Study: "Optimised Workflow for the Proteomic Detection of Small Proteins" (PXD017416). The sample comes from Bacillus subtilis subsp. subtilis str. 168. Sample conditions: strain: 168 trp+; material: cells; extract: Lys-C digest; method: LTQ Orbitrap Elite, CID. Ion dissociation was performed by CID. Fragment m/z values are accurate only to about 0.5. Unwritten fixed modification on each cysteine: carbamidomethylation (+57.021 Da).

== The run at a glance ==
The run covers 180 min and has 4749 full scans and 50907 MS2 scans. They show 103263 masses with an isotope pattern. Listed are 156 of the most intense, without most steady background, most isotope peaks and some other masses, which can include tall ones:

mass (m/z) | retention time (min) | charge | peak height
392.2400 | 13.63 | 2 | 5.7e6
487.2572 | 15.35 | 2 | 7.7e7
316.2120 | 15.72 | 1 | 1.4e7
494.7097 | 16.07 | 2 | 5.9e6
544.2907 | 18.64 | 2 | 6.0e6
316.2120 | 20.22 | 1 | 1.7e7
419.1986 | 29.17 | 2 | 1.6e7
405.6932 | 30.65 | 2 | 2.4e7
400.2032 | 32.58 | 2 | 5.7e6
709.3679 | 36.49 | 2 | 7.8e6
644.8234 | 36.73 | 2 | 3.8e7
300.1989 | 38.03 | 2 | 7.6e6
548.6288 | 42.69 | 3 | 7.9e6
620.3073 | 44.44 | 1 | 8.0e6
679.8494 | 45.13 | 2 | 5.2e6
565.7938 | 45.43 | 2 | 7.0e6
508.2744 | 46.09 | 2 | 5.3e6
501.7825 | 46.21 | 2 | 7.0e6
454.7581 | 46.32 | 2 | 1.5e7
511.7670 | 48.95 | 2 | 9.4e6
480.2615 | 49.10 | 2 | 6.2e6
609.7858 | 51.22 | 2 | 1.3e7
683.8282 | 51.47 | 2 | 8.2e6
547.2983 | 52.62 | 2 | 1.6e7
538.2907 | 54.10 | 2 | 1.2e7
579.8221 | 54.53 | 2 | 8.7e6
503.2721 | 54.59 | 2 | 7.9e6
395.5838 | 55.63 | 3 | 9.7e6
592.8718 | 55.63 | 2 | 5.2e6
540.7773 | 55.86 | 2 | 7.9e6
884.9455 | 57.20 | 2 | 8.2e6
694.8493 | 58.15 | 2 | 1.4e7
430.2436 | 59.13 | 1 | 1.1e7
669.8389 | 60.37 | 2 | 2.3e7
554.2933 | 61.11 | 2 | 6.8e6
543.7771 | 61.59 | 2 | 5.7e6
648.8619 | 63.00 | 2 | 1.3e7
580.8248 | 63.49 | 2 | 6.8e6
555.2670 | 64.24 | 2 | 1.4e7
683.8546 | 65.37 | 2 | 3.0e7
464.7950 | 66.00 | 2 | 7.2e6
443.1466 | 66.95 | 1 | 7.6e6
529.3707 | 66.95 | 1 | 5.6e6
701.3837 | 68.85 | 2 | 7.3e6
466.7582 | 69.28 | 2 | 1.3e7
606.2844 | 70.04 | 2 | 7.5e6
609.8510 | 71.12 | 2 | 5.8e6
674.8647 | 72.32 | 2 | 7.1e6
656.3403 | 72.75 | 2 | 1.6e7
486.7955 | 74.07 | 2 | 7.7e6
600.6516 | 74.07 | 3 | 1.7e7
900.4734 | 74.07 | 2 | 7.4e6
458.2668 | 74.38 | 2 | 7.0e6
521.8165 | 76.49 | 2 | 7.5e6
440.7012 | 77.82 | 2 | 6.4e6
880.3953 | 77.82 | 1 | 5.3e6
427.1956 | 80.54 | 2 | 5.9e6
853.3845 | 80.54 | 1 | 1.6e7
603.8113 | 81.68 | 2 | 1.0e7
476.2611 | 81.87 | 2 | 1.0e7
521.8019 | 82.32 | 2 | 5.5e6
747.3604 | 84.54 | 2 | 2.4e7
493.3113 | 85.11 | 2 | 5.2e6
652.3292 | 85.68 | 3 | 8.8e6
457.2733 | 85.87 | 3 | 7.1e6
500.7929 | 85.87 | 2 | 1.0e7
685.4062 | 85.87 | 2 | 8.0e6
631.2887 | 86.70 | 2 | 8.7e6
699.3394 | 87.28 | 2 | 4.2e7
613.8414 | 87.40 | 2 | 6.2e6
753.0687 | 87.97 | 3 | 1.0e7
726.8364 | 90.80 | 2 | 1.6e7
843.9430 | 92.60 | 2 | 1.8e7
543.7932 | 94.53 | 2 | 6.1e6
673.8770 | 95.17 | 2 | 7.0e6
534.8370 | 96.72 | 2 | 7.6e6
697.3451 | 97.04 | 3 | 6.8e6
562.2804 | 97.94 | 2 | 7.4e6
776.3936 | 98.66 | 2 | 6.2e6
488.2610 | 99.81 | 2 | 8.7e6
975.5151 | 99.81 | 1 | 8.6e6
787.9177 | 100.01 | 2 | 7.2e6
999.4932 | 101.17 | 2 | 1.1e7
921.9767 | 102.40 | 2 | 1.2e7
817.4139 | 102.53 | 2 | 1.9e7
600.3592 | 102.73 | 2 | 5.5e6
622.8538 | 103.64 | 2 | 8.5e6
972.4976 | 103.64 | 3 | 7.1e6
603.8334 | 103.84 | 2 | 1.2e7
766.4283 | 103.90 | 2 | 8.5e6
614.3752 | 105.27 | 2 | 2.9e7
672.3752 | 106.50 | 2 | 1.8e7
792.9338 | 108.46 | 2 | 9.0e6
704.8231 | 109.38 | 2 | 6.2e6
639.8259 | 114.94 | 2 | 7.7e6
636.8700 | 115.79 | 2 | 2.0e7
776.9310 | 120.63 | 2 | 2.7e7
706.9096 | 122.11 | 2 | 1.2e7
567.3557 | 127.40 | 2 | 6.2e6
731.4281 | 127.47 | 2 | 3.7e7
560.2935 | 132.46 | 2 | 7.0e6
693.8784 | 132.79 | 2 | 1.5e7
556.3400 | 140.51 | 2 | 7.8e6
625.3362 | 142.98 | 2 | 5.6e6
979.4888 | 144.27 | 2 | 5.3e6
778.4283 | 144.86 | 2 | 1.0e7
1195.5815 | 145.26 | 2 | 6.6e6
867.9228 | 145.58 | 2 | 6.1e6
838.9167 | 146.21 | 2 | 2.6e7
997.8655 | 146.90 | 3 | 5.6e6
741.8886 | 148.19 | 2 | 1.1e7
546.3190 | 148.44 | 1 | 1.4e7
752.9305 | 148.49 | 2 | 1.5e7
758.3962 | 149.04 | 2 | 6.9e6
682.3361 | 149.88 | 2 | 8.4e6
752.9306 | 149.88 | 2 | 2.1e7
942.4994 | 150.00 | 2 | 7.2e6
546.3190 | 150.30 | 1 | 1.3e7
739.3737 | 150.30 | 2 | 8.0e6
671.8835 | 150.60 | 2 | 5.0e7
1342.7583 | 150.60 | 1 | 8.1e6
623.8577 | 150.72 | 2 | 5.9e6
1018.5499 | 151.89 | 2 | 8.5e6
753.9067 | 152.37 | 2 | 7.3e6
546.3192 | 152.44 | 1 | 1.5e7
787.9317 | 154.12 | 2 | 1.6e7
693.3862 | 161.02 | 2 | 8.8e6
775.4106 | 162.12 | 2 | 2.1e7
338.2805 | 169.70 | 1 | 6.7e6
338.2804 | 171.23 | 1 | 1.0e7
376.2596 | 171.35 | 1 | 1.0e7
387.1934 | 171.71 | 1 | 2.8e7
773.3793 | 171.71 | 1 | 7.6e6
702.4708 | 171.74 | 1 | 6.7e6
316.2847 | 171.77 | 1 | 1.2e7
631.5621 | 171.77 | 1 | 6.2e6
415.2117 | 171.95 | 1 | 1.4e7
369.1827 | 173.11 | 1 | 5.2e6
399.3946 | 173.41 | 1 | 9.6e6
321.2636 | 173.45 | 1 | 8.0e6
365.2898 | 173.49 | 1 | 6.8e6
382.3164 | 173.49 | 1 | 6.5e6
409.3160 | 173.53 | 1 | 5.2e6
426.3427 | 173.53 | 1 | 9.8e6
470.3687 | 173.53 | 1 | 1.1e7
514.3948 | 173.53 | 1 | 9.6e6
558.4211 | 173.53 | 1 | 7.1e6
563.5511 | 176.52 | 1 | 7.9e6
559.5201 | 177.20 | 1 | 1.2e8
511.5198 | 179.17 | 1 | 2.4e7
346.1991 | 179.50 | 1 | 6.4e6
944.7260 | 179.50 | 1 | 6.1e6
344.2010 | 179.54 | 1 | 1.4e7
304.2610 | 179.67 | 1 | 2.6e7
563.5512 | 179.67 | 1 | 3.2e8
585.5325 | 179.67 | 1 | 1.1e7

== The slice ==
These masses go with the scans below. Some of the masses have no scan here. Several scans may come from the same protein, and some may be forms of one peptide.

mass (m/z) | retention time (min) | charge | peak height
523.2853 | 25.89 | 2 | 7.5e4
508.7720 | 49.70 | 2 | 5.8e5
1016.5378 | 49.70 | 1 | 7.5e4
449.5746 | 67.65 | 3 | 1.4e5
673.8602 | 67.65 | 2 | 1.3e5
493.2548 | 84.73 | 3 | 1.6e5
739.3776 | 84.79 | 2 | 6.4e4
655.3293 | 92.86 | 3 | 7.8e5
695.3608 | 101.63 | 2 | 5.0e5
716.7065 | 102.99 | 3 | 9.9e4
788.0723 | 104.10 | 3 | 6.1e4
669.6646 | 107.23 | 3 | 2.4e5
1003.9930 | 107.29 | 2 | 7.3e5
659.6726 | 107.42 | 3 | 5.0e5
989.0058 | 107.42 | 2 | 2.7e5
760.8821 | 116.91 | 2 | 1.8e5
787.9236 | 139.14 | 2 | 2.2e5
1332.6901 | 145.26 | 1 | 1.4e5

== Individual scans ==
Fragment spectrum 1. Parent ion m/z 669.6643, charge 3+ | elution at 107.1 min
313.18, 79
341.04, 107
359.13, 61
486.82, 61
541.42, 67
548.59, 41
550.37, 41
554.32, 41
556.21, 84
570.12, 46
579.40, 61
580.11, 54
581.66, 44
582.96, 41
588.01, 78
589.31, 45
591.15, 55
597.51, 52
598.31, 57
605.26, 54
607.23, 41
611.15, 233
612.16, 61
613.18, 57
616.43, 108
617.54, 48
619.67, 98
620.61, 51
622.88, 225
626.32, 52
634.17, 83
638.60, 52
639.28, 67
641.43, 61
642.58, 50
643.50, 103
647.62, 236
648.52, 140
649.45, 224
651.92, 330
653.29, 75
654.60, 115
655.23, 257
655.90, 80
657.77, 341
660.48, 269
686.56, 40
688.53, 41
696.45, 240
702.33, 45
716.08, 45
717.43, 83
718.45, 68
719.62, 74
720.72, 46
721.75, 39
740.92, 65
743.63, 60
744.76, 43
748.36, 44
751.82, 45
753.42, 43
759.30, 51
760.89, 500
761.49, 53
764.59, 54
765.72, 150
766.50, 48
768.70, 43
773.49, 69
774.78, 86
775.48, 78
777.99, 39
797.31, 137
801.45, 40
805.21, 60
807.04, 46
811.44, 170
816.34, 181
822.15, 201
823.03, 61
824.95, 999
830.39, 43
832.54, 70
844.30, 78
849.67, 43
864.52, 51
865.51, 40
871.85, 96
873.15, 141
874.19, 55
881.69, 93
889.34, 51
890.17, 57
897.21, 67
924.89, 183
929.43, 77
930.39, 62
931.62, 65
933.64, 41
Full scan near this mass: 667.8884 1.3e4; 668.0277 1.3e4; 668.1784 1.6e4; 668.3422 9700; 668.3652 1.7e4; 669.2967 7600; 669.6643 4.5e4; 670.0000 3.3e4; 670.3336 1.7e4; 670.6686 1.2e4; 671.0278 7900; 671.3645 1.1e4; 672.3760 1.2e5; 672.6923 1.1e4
Peak labels: 589.31 -> y5, 702.33 -> y6, 622.88 -> y11++, 696.45 -> y12++, 760.89 -> y13++, 824.95 -> y14++, 881.69 -> y15++, 924.89 -> y16++, 359.13 -> b3, 616.43 -> b5, 617.54 -> b5 M+1
Best match: [+43.0058]-DSLQEFSNANRLDLVDK (80%)
From: Uncharacterized protein YqeY (yqeY, P54464), if the peptide is right

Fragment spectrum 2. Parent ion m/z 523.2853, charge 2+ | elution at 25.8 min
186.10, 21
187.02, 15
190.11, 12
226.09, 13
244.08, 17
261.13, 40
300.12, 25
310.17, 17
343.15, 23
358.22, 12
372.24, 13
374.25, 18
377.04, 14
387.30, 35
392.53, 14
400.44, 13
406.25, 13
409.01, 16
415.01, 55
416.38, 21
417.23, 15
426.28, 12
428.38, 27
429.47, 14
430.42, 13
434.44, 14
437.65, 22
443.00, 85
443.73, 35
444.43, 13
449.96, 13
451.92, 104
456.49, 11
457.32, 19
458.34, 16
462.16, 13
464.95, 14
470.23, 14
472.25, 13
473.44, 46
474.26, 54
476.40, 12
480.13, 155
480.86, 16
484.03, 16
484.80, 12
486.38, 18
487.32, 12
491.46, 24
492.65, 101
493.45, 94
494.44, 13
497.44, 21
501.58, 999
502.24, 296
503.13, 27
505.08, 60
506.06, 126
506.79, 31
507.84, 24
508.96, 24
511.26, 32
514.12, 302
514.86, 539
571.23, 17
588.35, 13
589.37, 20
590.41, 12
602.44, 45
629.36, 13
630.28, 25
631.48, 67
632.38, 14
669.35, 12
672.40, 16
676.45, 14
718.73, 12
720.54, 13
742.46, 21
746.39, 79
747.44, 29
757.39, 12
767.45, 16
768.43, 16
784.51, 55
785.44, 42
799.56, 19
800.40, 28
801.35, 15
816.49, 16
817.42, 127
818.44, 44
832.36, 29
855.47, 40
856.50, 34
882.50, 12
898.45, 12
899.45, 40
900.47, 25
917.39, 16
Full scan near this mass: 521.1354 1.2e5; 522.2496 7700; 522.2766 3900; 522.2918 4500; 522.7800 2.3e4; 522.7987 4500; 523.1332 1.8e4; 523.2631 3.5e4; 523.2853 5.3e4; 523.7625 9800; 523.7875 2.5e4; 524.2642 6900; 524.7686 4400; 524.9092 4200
Peak labels: 261.13 -> y2, 631.48 -> y6, 746.39 -> y7, 817.42 -> y8, 300.12 -> b3, 785.44 -> b8, 899.45 -> b9, 800.40 -> y8-NH3, 514.12 -> p-H2O++, 632.38 -> y6 M+1, 747.44 -> y7 M+1, 801.35 -> y8-NH3 M+1, 818.44 -> y8 M+1, 900.47 -> b9 M+1
Best match: [+43.0058]-GKADGSLINK (85%)
From: Uncharacterized protein YqeY (yqeY, P54464)

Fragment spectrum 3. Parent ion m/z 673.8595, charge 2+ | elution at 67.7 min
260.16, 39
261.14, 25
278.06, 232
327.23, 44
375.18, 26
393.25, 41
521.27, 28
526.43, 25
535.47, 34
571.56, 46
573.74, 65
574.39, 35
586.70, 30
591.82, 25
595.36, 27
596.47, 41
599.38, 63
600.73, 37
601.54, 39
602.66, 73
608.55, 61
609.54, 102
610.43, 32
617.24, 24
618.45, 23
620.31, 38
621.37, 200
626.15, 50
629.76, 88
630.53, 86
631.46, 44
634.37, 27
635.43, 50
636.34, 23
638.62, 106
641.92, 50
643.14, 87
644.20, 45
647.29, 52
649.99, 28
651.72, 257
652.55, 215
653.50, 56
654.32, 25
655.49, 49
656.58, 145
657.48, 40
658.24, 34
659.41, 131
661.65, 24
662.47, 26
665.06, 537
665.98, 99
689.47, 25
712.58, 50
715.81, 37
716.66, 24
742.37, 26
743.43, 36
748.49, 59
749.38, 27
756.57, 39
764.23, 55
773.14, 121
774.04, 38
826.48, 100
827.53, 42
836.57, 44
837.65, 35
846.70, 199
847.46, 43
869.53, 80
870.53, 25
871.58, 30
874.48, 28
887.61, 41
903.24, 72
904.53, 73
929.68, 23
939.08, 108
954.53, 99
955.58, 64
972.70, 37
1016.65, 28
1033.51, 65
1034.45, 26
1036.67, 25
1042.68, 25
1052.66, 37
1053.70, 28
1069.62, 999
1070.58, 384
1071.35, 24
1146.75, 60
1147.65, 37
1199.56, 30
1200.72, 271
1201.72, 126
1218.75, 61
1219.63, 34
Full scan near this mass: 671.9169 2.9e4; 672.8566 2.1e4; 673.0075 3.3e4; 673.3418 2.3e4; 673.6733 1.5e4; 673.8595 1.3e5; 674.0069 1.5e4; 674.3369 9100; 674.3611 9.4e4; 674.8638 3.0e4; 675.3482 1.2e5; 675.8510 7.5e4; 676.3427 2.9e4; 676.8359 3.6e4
Peak labels: 278.06 -> y2, 393.25 -> y3, 521.27 -> y4, 904.53 -> y7, 1033.51 -> y8, 599.38 -> b5, 712.58 -> b6, 826.48 -> b7, 954.53 -> b8, 1069.62 -> b9, 1200.72 -> b10, 260.16 -> y2-H2O, 621.37 -> y10-H2O++, 1052.66 -> b9-NH3, 665.06 -> p-H2O++, 827.53 -> b7 M+1, 955.58 -> b8 M+1, 1034.45 -> y8 M+1, 1053.70 -> b9-NH3 M+1, 1070.58 -> b9 M+1, 1201.72 -> b10 M+1
Best match: SLLERLNQDMK (99%)
From: Uncharacterized protein YqeY (yqeY, P54464)

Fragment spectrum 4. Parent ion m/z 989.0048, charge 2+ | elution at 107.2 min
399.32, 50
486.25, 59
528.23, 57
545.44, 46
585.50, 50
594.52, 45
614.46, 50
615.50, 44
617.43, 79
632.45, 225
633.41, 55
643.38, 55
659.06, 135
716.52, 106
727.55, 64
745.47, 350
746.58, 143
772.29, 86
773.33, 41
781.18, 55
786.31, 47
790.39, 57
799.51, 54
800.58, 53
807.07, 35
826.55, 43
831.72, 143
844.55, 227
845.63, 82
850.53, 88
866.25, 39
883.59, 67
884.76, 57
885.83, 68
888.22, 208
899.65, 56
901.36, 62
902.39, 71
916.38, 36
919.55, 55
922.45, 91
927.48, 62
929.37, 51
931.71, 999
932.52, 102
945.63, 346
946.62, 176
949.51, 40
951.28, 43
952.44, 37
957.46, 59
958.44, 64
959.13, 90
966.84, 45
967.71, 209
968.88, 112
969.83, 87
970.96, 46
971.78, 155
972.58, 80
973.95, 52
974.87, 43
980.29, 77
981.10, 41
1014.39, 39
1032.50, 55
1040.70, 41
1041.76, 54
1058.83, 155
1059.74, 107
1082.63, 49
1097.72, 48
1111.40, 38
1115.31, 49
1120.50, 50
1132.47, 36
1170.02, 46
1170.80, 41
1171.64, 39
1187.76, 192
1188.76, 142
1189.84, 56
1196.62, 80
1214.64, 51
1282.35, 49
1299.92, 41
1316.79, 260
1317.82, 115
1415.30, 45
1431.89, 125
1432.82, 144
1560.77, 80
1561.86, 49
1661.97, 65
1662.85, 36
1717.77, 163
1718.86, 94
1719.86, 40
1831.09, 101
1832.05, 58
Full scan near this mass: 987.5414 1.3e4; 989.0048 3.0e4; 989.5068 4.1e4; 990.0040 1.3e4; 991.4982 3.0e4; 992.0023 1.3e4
Peak labels: 545.44 -> y4, 632.45 -> y5, 745.47 -> y6, 844.55 -> y7, 945.63 -> y8, 1058.83 -> y9, 1187.76 -> y10, 594.52 -> y10++, 1316.79 -> y11, 659.06 -> y11++, 1431.89 -> y12, 716.52 -> y12++, 1661.97 -> y14, 831.72 -> y14++, 888.22 -> y15++, 931.71 -> y16++, 790.39 -> b7, 919.55 -> b8, 1032.50 -> b9, 1432.82 -> b13, 1717.77 -> b15, 1831.09 -> b16, 614.46 -> y5-H2O, 727.55 -> y6-H2O, 826.55 -> y7-H2O, 1040.70 -> y9-H2O, 1041.76 -> y9-NH3, 399.32 -> b4-H2O, 643.38 -> b6-H2O, 772.29 -> b7-H2O, 901.36 -> b8-H2O, 1014.39 -> b9-H2O, 1214.64 -> b11-H2O, 1560.77 -> y13 or a14, 746.58 -> y6 M+1, 845.63 -> y7 M+1, 946.62 -> y8 M+1, 1059.74 -> y9 M+1, 1188.76 -> y10 M+1, 1317.82 -> y11 M+1, 1662.85 -> y14 M+1, 1718.86 -> b15 M+1, 1832.05 -> b16 M+1
Best match: DSLTEDEELTVLSRELK (99%)
From: Uncharacterized protein YqeY (yqeY, P54464)

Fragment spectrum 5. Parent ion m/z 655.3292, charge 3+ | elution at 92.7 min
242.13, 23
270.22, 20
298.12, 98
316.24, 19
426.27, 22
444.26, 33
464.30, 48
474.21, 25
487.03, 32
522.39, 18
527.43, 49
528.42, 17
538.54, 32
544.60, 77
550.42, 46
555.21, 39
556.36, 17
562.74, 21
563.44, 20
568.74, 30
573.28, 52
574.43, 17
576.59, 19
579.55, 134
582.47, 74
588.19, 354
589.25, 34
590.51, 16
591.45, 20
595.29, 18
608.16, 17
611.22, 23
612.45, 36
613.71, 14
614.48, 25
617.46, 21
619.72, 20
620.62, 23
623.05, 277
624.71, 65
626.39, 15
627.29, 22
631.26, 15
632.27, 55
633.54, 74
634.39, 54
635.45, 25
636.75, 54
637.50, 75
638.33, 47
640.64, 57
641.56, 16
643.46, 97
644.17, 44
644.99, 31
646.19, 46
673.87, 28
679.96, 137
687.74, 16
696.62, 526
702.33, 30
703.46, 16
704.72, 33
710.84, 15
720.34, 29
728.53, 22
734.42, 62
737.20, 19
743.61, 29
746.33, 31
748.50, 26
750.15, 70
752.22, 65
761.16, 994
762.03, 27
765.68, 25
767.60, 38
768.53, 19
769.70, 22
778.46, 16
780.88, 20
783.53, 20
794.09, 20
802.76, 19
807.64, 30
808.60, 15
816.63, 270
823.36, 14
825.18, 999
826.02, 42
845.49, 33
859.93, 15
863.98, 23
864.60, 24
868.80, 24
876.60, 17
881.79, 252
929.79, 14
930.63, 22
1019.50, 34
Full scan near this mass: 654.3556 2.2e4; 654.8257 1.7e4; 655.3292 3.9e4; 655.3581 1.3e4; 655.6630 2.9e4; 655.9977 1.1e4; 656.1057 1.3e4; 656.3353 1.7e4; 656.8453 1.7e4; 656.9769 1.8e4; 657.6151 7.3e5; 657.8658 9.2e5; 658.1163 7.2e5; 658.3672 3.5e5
Peak labels: 474.21 -> y4, 579.55 -> y10++, 696.62 -> y12++, 761.16 -> y13++, 825.18 -> y14++, 881.79 -> y15++, 588.19 -> y15+++, 444.26 -> b4, 573.28 -> b5, 720.34 -> b6, 298.12 -> b3-H2O, 623.05 -> y11++ or b11-H2O++, 574.43 -> b5 M+1
Best match: DSLQEFSNANRLDLVDK (99%)
From: Uncharacterized protein YqeY (yqeY, P54464)

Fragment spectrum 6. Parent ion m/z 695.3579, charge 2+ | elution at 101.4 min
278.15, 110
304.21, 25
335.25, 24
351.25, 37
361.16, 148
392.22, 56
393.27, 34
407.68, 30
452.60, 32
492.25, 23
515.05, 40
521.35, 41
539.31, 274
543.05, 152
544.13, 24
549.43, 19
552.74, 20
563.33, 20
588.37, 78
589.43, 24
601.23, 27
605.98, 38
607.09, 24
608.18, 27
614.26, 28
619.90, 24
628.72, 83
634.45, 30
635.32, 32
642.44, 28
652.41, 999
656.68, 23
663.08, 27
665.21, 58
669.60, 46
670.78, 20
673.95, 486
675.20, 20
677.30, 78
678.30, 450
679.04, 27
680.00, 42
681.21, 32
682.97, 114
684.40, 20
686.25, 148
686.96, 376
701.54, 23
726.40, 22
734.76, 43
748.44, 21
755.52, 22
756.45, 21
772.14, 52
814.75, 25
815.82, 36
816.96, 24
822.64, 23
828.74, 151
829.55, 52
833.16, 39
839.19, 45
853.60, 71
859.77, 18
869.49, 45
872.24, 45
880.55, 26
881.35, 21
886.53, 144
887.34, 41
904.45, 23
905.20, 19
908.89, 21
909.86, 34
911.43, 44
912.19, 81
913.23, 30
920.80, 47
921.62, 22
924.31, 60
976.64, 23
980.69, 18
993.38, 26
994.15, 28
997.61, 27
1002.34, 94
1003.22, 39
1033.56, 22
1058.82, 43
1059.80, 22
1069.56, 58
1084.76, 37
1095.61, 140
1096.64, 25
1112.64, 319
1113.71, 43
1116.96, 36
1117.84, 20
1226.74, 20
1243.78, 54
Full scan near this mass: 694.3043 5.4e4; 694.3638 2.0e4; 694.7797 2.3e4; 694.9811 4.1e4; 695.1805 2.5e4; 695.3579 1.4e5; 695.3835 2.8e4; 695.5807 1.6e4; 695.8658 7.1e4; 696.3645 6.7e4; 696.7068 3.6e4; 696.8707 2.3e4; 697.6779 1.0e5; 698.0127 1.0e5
Against scan 3, the neutral mass is about 43.00 Da heavier. The peaks in common include that scan's y2, y4, y7 and y8. Shifted by that mass: that scan's b5 to 642.44, b6 to 755.52, b7 to 869.49, b8 to 997.61, b9 to 1112.64.
Peak labels: 278.15 -> y2, 521.35 -> y4, 635.32 -> y5, 748.44 -> y6, 904.45 -> y7, 1033.56 -> y8, 642.44 -> b5, 755.52 -> b6, 869.49 -> b7, 997.61 -> b8, 1112.64 -> b9, 1243.78 -> b10, 886.53 -> y7-H2O, 1095.61 -> b9-NH3, 1226.74 -> b10-NH3, 686.25 -> p-H2O++, 887.34 -> y7-H2O M+1, 1096.64 -> b9-NH3 M+1, 1113.71 -> b9 M+1
Best match: [+43.0058]-SLLERLNQDMK (85%)
From: Uncharacterized protein YqeY (yqeY, P54464)

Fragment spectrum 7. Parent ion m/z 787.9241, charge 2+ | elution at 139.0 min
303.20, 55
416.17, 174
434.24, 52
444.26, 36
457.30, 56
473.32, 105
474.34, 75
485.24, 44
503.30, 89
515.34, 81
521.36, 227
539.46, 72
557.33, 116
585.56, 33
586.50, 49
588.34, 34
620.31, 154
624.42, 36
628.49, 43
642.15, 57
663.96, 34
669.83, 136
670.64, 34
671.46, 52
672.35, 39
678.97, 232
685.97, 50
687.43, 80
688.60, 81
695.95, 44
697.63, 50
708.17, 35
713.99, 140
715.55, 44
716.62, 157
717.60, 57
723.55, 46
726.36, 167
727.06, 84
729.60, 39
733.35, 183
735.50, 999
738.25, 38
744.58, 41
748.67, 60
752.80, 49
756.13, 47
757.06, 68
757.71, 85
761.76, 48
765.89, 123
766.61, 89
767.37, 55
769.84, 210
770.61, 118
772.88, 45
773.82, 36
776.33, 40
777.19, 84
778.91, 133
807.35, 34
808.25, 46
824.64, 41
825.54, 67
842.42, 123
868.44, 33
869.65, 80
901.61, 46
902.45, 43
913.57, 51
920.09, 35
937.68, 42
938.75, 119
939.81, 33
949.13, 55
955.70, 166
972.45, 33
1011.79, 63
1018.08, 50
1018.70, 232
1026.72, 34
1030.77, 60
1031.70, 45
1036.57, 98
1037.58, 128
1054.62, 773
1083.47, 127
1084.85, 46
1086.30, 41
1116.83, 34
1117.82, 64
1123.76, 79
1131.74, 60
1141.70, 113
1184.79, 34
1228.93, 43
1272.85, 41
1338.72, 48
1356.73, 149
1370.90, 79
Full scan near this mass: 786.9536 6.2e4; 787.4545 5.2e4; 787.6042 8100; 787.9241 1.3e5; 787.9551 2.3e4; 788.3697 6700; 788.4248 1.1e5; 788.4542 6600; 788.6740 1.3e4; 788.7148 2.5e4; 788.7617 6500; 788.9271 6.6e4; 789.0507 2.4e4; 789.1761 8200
Peak labels: 434.24 -> y4, 521.36 -> y5, 620.31 -> y6, 733.35 -> y7, 1018.70 -> y9, 1131.74 -> y10, 444.26 -> b5, 557.33 -> b6, 671.46 -> b7, 842.42 -> b8, 955.70 -> b9, 1054.62 -> b10, 1141.70 -> b11, 1356.73 -> b13, 678.97 -> b13++, 735.50 -> b14++, 503.30 -> y5-H2O, 539.46 -> b6-H2O, 825.54 -> b8-NH3, 937.68 -> b9-H2O, 1036.57 -> b10-H2O, 1037.58 -> b10-NH3, 1123.76 -> b11-H2O, 1338.72 -> b13-H2O, 303.20 -> a4, 416.17 -> a5 or y4-H2O, 778.91 -> p-H2O++
Best match: ADGSLINK[+43.0058]LVSSQLS (90%)
From: Uncharacterized protein YqeY (yqeY, P54464)

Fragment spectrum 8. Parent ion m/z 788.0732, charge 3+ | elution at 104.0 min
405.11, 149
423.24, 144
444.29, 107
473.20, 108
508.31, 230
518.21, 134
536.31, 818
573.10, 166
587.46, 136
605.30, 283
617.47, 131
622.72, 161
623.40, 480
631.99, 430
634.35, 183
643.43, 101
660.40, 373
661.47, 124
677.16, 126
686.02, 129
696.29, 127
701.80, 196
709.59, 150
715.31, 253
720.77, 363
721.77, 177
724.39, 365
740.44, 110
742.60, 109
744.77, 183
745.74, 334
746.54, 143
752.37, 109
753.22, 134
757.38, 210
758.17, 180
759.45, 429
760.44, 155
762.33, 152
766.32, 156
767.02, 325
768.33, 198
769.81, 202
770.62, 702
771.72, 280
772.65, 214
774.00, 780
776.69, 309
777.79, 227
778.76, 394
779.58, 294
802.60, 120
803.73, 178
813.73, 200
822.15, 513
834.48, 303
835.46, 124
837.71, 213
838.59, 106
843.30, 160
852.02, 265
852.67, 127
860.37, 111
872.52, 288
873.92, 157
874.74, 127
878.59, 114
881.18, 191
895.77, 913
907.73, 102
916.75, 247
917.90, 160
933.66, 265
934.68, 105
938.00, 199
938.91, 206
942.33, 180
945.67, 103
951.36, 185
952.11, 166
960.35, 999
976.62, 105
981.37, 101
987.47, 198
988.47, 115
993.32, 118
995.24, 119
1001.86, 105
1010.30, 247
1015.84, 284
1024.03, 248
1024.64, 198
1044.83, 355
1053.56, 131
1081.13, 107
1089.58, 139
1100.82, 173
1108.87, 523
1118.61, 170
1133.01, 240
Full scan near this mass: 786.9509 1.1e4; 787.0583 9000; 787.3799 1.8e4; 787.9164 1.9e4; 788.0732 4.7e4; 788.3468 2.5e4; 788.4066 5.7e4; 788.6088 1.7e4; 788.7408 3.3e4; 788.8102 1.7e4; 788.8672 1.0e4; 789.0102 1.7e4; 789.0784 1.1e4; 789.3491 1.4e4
Against scan 5, the neutral mass is about 398.23 Da heavier. The peaks in common include that scan's b4. Shifted by that mass, divided by the ion's charge: that scan's y4 to 872.52 (y7 here), y10++ to 778.76 (y13++ here), y12++ to 895.77 (y15++ here), y13++ to 960.35 (y16++ here), y14++ to 1024.03 (y17++ here).
Peak labels: 660.40 -> y5, 759.45 -> y6, 872.52 -> y7, 987.47 -> y8, 686.02 -> y11++, 778.76 -> y13++, 822.15 -> y14++, 895.77 -> y15++, 960.35 -> y16++, 1024.03 -> y17++, 444.29 -> b4, 631.99 -> b11++, 745.74 -> b13++, 802.60 -> b14++, 852.02 -> b15++, 995.24 -> b17++, 1044.83 -> b18++, 1108.87 -> b19++, 661.47 -> y5 M+1, 760.44 -> y6 M+1, 988.47 -> y8 M+1
Best match: DSLQEFSNANRLDLVDK[+43.0058]VQK (85%)
From: Uncharacterized protein YqeY (yqeY, P54464)

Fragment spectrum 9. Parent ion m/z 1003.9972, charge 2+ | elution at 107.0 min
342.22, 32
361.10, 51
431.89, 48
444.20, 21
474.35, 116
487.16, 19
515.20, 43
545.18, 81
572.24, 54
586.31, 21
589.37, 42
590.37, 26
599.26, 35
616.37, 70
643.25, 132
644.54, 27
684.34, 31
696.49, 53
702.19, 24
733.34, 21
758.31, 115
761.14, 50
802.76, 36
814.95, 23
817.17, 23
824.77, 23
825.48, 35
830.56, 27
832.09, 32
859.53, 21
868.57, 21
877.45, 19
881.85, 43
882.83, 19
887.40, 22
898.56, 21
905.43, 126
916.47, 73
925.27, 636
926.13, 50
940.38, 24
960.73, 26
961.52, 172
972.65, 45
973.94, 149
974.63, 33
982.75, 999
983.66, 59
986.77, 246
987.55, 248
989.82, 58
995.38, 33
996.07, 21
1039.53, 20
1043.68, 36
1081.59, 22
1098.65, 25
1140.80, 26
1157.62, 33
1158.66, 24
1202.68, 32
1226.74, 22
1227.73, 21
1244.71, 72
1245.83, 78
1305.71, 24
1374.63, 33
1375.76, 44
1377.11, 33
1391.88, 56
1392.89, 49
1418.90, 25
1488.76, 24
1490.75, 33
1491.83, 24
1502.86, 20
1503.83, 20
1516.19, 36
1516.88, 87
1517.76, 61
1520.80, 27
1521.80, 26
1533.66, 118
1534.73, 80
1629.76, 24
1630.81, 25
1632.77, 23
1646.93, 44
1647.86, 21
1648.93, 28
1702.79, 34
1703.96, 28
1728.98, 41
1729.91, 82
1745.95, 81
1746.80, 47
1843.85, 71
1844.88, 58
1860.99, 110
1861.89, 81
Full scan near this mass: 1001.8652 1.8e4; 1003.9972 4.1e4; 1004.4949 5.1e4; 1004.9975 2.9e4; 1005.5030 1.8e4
Compared with scan 5, the neutral mass is about 43.01 Da heavier. The peaks in common include scan 5's y4 and y12++. Shifted by that mass: that scan's b5 to 616.37.
Peak labels: 474.35 -> y4, 589.37 -> y5, 972.65 -> y8, 1043.68 -> y9, 1157.62 -> y10, 1244.71 -> y11, 1391.88 -> y12, 696.49 -> y12++, 1520.80 -> y13, 1648.93 -> y14, 925.27 -> y16++, 616.37 -> b5, 1305.71 -> b11, 1533.66 -> b13, 1646.93 -> b14, 1745.95 -> b15, 1860.99 -> b16, 1226.74 -> y11-H2O, 1502.86 -> y13-H2O, 599.26 -> b5-NH3, 1516.88 -> b13-NH3, 1629.76 -> b14-NH3, 1728.98 -> b15-NH3, 1843.85 -> b16-NH3, 1158.66 -> y10 M+1, 1392.89 -> y12 M+1, 1517.76 -> b13-NH3 M+1, 1521.80 -> y13 M+1, 1534.73 -> b13 M+1, 1647.86 -> b14 M+1, 1746.80 -> b15 M+1, 1844.88 -> b16-NH3 M+1, 1861.89 -> b16 M+1
Best match: [+43.0058]-DSLQEFSNANRLDLVDK (90%)
From: Uncharacterized protein YqeY (yqeY, P54464)

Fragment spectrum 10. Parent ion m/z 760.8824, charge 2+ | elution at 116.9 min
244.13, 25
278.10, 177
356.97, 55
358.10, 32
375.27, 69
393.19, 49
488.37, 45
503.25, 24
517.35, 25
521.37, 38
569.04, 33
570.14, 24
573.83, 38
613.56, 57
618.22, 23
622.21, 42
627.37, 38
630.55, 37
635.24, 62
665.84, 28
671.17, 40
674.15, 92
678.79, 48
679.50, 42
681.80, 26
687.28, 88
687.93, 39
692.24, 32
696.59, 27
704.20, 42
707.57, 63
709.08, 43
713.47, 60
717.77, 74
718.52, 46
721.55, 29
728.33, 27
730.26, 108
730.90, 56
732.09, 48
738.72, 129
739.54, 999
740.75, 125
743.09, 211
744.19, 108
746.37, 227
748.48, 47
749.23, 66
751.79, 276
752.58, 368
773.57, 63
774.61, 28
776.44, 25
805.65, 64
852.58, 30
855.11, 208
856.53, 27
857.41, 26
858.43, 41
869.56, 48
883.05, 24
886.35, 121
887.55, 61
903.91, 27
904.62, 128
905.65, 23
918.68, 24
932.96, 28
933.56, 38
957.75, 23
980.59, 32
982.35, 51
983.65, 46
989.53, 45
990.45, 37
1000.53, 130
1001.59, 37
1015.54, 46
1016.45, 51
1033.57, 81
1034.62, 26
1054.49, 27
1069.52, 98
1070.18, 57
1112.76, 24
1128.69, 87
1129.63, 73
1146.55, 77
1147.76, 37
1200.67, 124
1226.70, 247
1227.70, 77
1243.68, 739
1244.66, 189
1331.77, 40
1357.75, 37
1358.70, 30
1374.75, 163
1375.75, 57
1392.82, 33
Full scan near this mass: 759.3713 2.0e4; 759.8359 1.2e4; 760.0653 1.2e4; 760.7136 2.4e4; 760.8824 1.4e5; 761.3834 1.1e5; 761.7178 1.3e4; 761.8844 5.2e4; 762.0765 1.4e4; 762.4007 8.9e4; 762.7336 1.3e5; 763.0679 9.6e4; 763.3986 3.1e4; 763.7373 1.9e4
Compared with scan 6, the neutral mass is about 131.05 Da heavier. Recurring here: scan 6's y2, y4, y5, y6, y7 and y8. Moved by the same mass: scan 6's b5 to 773.57 (b6 here), b6 to 886.35 (b7 here), b7 to 1000.53 (b8 here), b8 to 1128.69 (b9 here), b9 to 1243.68 (b10 here).
Peak labels: 278.10 -> y2, 393.19 -> y3, 521.37 -> y4, 635.24 -> y5, 748.48 -> y6, 904.62 -> y7, 1033.57 -> y8, 674.15 -> y11++, 488.37 -> b4, 773.57 -> b6, 886.35 -> b7, 1000.53 -> b8, 1128.69 -> b9, 1243.68 -> b10, 1374.75 -> b11, 503.25 -> y4-H2O, 730.26 -> y6-H2O, 1015.54 -> y8-H2O, 244.13 -> b2-H2O, 869.56 -> b7-NH3, 983.65 -> b8-NH3, 1226.70 -> b10-NH3, 1357.75 -> b11-NH3, 751.79 -> p-H2O++, 774.61 -> b6 M+1, 905.65 -> y7 M+1, 1001.59 -> b8 M+1, 1034.62 -> y8 M+1, 1227.70 -> b10-NH3 M+1, 1244.66 -> b10 M+1, 1358.70 -> b11-NH3 M+1, 1375.75 -> b11 M+1
Best match: [+43.0058]-MSLLERLNQDMK (90%)
From: Uncharacterized protein YqeY (yqeY, P54464)

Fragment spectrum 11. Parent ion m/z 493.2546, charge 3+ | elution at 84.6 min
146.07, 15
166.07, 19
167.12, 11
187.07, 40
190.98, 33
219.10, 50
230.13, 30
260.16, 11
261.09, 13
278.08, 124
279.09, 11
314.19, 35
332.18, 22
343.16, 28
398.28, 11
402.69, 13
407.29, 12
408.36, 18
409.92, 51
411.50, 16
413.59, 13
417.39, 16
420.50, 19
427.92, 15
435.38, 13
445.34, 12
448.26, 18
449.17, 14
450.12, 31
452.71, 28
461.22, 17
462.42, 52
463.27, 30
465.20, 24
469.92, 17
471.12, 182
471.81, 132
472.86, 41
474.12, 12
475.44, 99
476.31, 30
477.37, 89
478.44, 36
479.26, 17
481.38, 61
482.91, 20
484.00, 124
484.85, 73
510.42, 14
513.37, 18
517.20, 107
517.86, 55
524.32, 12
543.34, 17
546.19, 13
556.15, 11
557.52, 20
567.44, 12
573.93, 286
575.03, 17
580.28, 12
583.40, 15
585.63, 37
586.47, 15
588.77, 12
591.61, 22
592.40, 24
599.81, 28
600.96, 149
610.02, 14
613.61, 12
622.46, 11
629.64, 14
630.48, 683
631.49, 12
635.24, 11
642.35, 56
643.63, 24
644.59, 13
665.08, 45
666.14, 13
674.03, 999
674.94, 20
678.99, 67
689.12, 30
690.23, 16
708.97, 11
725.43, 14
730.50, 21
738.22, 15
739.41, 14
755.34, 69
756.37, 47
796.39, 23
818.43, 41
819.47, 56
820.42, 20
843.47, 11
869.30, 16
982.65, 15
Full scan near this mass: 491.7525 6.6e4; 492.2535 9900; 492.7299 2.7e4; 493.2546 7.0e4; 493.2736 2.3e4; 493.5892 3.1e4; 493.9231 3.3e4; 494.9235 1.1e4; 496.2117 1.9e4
Peak labels: 278.08 -> y2, 452.71 -> y7++, 517.20 -> y8++, 573.93 -> y9++, 630.48 -> y10++, 674.03 -> y11++, 219.10 -> b2, 332.18 -> b3, 600.96 -> b10++, 314.19 -> b3-H2O, 190.98 -> a2
Best match: MSLLERLNQDMK (99%)
From: Uncharacterized protein YqeY (yqeY, P54464)

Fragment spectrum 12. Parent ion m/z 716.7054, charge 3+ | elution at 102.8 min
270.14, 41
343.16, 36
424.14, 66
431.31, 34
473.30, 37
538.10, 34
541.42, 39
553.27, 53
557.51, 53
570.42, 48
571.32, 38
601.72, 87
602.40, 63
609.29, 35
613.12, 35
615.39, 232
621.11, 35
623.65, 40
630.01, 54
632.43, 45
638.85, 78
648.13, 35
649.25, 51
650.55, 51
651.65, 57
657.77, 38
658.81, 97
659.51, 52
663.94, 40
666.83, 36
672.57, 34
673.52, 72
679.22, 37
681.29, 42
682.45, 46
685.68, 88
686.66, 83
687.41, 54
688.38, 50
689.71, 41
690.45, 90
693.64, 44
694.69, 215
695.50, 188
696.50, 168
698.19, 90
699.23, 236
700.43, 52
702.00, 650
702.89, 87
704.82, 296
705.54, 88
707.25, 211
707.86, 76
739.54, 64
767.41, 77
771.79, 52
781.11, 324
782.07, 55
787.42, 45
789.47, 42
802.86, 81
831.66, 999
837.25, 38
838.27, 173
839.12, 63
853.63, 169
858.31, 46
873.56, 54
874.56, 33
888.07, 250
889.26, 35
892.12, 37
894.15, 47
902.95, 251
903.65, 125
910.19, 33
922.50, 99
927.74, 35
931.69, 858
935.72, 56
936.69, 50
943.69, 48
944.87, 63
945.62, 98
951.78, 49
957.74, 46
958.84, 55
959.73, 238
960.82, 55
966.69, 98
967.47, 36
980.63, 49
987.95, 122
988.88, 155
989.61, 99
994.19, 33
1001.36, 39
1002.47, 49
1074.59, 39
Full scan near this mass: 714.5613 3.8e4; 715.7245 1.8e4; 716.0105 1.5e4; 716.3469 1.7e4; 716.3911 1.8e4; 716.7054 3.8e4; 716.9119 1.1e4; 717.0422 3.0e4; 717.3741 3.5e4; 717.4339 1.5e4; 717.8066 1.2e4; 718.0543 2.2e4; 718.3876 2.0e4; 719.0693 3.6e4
Against scan 4, the neutral mass is about 171.10 Da heavier. Shared peaks include scan 4's y5, y8, y11++, y14++, y15++ and y16++.
Peak labels: 632.43 -> y5, 945.62 -> y8, 658.81 -> y11++, 781.11 -> y13++, 831.66 -> y14++, 888.07 -> y15++, 931.69 -> y16++, 988.88 -> y17++, 702.00 -> b12++, 802.86 -> b14++, 922.50 -> y16-H2O++, 699.23 -> b6-H2O, 700.43 -> b6-H2O M+1
Best match: K[+43.0058]DSLTEDEELTVLSRELK (85%)
From: Uncharacterized protein YqeY (yqeY, P54464)

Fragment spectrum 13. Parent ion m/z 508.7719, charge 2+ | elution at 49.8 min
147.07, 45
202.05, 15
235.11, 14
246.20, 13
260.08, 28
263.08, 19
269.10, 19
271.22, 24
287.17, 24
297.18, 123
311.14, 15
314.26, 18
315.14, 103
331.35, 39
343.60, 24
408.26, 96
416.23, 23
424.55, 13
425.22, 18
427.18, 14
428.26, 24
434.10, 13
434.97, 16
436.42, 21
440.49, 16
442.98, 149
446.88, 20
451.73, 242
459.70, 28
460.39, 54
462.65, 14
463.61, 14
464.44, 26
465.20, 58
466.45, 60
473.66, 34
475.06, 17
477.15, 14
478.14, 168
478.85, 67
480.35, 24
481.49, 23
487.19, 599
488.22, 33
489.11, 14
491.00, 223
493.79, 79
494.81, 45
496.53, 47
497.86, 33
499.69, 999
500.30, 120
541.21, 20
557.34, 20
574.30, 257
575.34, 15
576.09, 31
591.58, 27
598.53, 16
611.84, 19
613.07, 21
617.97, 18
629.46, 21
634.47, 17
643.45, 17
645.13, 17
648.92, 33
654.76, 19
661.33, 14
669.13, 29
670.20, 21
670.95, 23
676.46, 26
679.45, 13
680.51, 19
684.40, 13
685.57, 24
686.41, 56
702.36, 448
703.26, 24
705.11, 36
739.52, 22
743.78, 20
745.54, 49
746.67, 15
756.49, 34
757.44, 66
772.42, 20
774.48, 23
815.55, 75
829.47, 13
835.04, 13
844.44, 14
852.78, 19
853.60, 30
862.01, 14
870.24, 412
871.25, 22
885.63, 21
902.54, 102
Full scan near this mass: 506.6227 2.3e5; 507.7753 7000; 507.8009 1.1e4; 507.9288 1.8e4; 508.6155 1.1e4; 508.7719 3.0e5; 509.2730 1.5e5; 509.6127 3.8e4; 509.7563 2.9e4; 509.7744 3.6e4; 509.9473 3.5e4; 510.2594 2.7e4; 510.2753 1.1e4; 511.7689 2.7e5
Peak labels: 147.07 -> y1, 260.08 -> y2, 331.35 -> y3, 460.39 -> y4, 574.30 -> y5, 702.36 -> y6, 815.55 -> y7, 408.26 -> y7++, 902.54 -> y8, 451.73 -> y8++, 315.14 -> b3, 686.41 -> b6, 757.44 -> b7, 870.24 -> b8, 297.18 -> b3-H2O, 287.17 -> a3, 442.98 -> y8-H2O++ or b4, 499.69 -> p-H2O++, 575.34 -> y5 M+1, 703.26 -> y6 M+1, 871.25 -> b8 M+1
Best match: [+43.0058]-ASLQNEAIK (90%)
From: Uncharacterized protein YqeY (yqeY, P54464)

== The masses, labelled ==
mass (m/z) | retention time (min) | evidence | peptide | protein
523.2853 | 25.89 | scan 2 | [+43.0058]-GKADGSLINK | yqeY
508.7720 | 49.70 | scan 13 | [+43.0058]-ASLQNEAIK | yqeY
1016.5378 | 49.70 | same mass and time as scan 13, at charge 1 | [+43.0058]-ASLQNEAIK | yqeY
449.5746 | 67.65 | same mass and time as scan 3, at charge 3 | SLLERLNQDMK | yqeY
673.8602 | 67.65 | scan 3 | SLLERLNQDMK | yqeY
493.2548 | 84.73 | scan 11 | MSLLERLNQDMK | yqeY
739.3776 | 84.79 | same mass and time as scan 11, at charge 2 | MSLLERLNQDMK | yqeY
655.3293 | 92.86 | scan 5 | DSLQEFSNANRLDLVDK | yqeY
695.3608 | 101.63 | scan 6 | [+43.0058]-SLLERLNQDMK | yqeY
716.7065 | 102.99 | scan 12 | K[+43.0058]DSLTEDEELTVLSRELK | yqeY
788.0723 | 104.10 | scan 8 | DSLQEFSNANRLDLVDK[+43.0058]VQK | yqeY
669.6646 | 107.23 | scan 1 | [+43.0058]-DSLQEFSNANRLDLVDK (uncertain) | yqeY, if the peptide is right
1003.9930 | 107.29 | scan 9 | [+43.0058]-DSLQEFSNANRLDLVDK | yqeY
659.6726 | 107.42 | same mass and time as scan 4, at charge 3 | DSLTEDEELTVLSRELK | yqeY
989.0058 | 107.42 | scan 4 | DSLTEDEELTVLSRELK | yqeY
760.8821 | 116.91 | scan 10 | [+43.0058]-MSLLERLNQDMK | yqeY
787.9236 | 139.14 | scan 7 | ADGSLINK[+43.0058]LVSSQLS | yqeY
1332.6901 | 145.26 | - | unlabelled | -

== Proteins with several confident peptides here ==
- Scans 2, 3, 4, 5, 6, 7, 8, 9, 10, 11, 12 and 13: 9 peptides of Uncharacterized protein YqeY (yqeY, P54464). These scans cover residues 1-12, 31-39, 42-59, 63-82 and 132-148 of its 148 residues. Scan 1 may belong here too.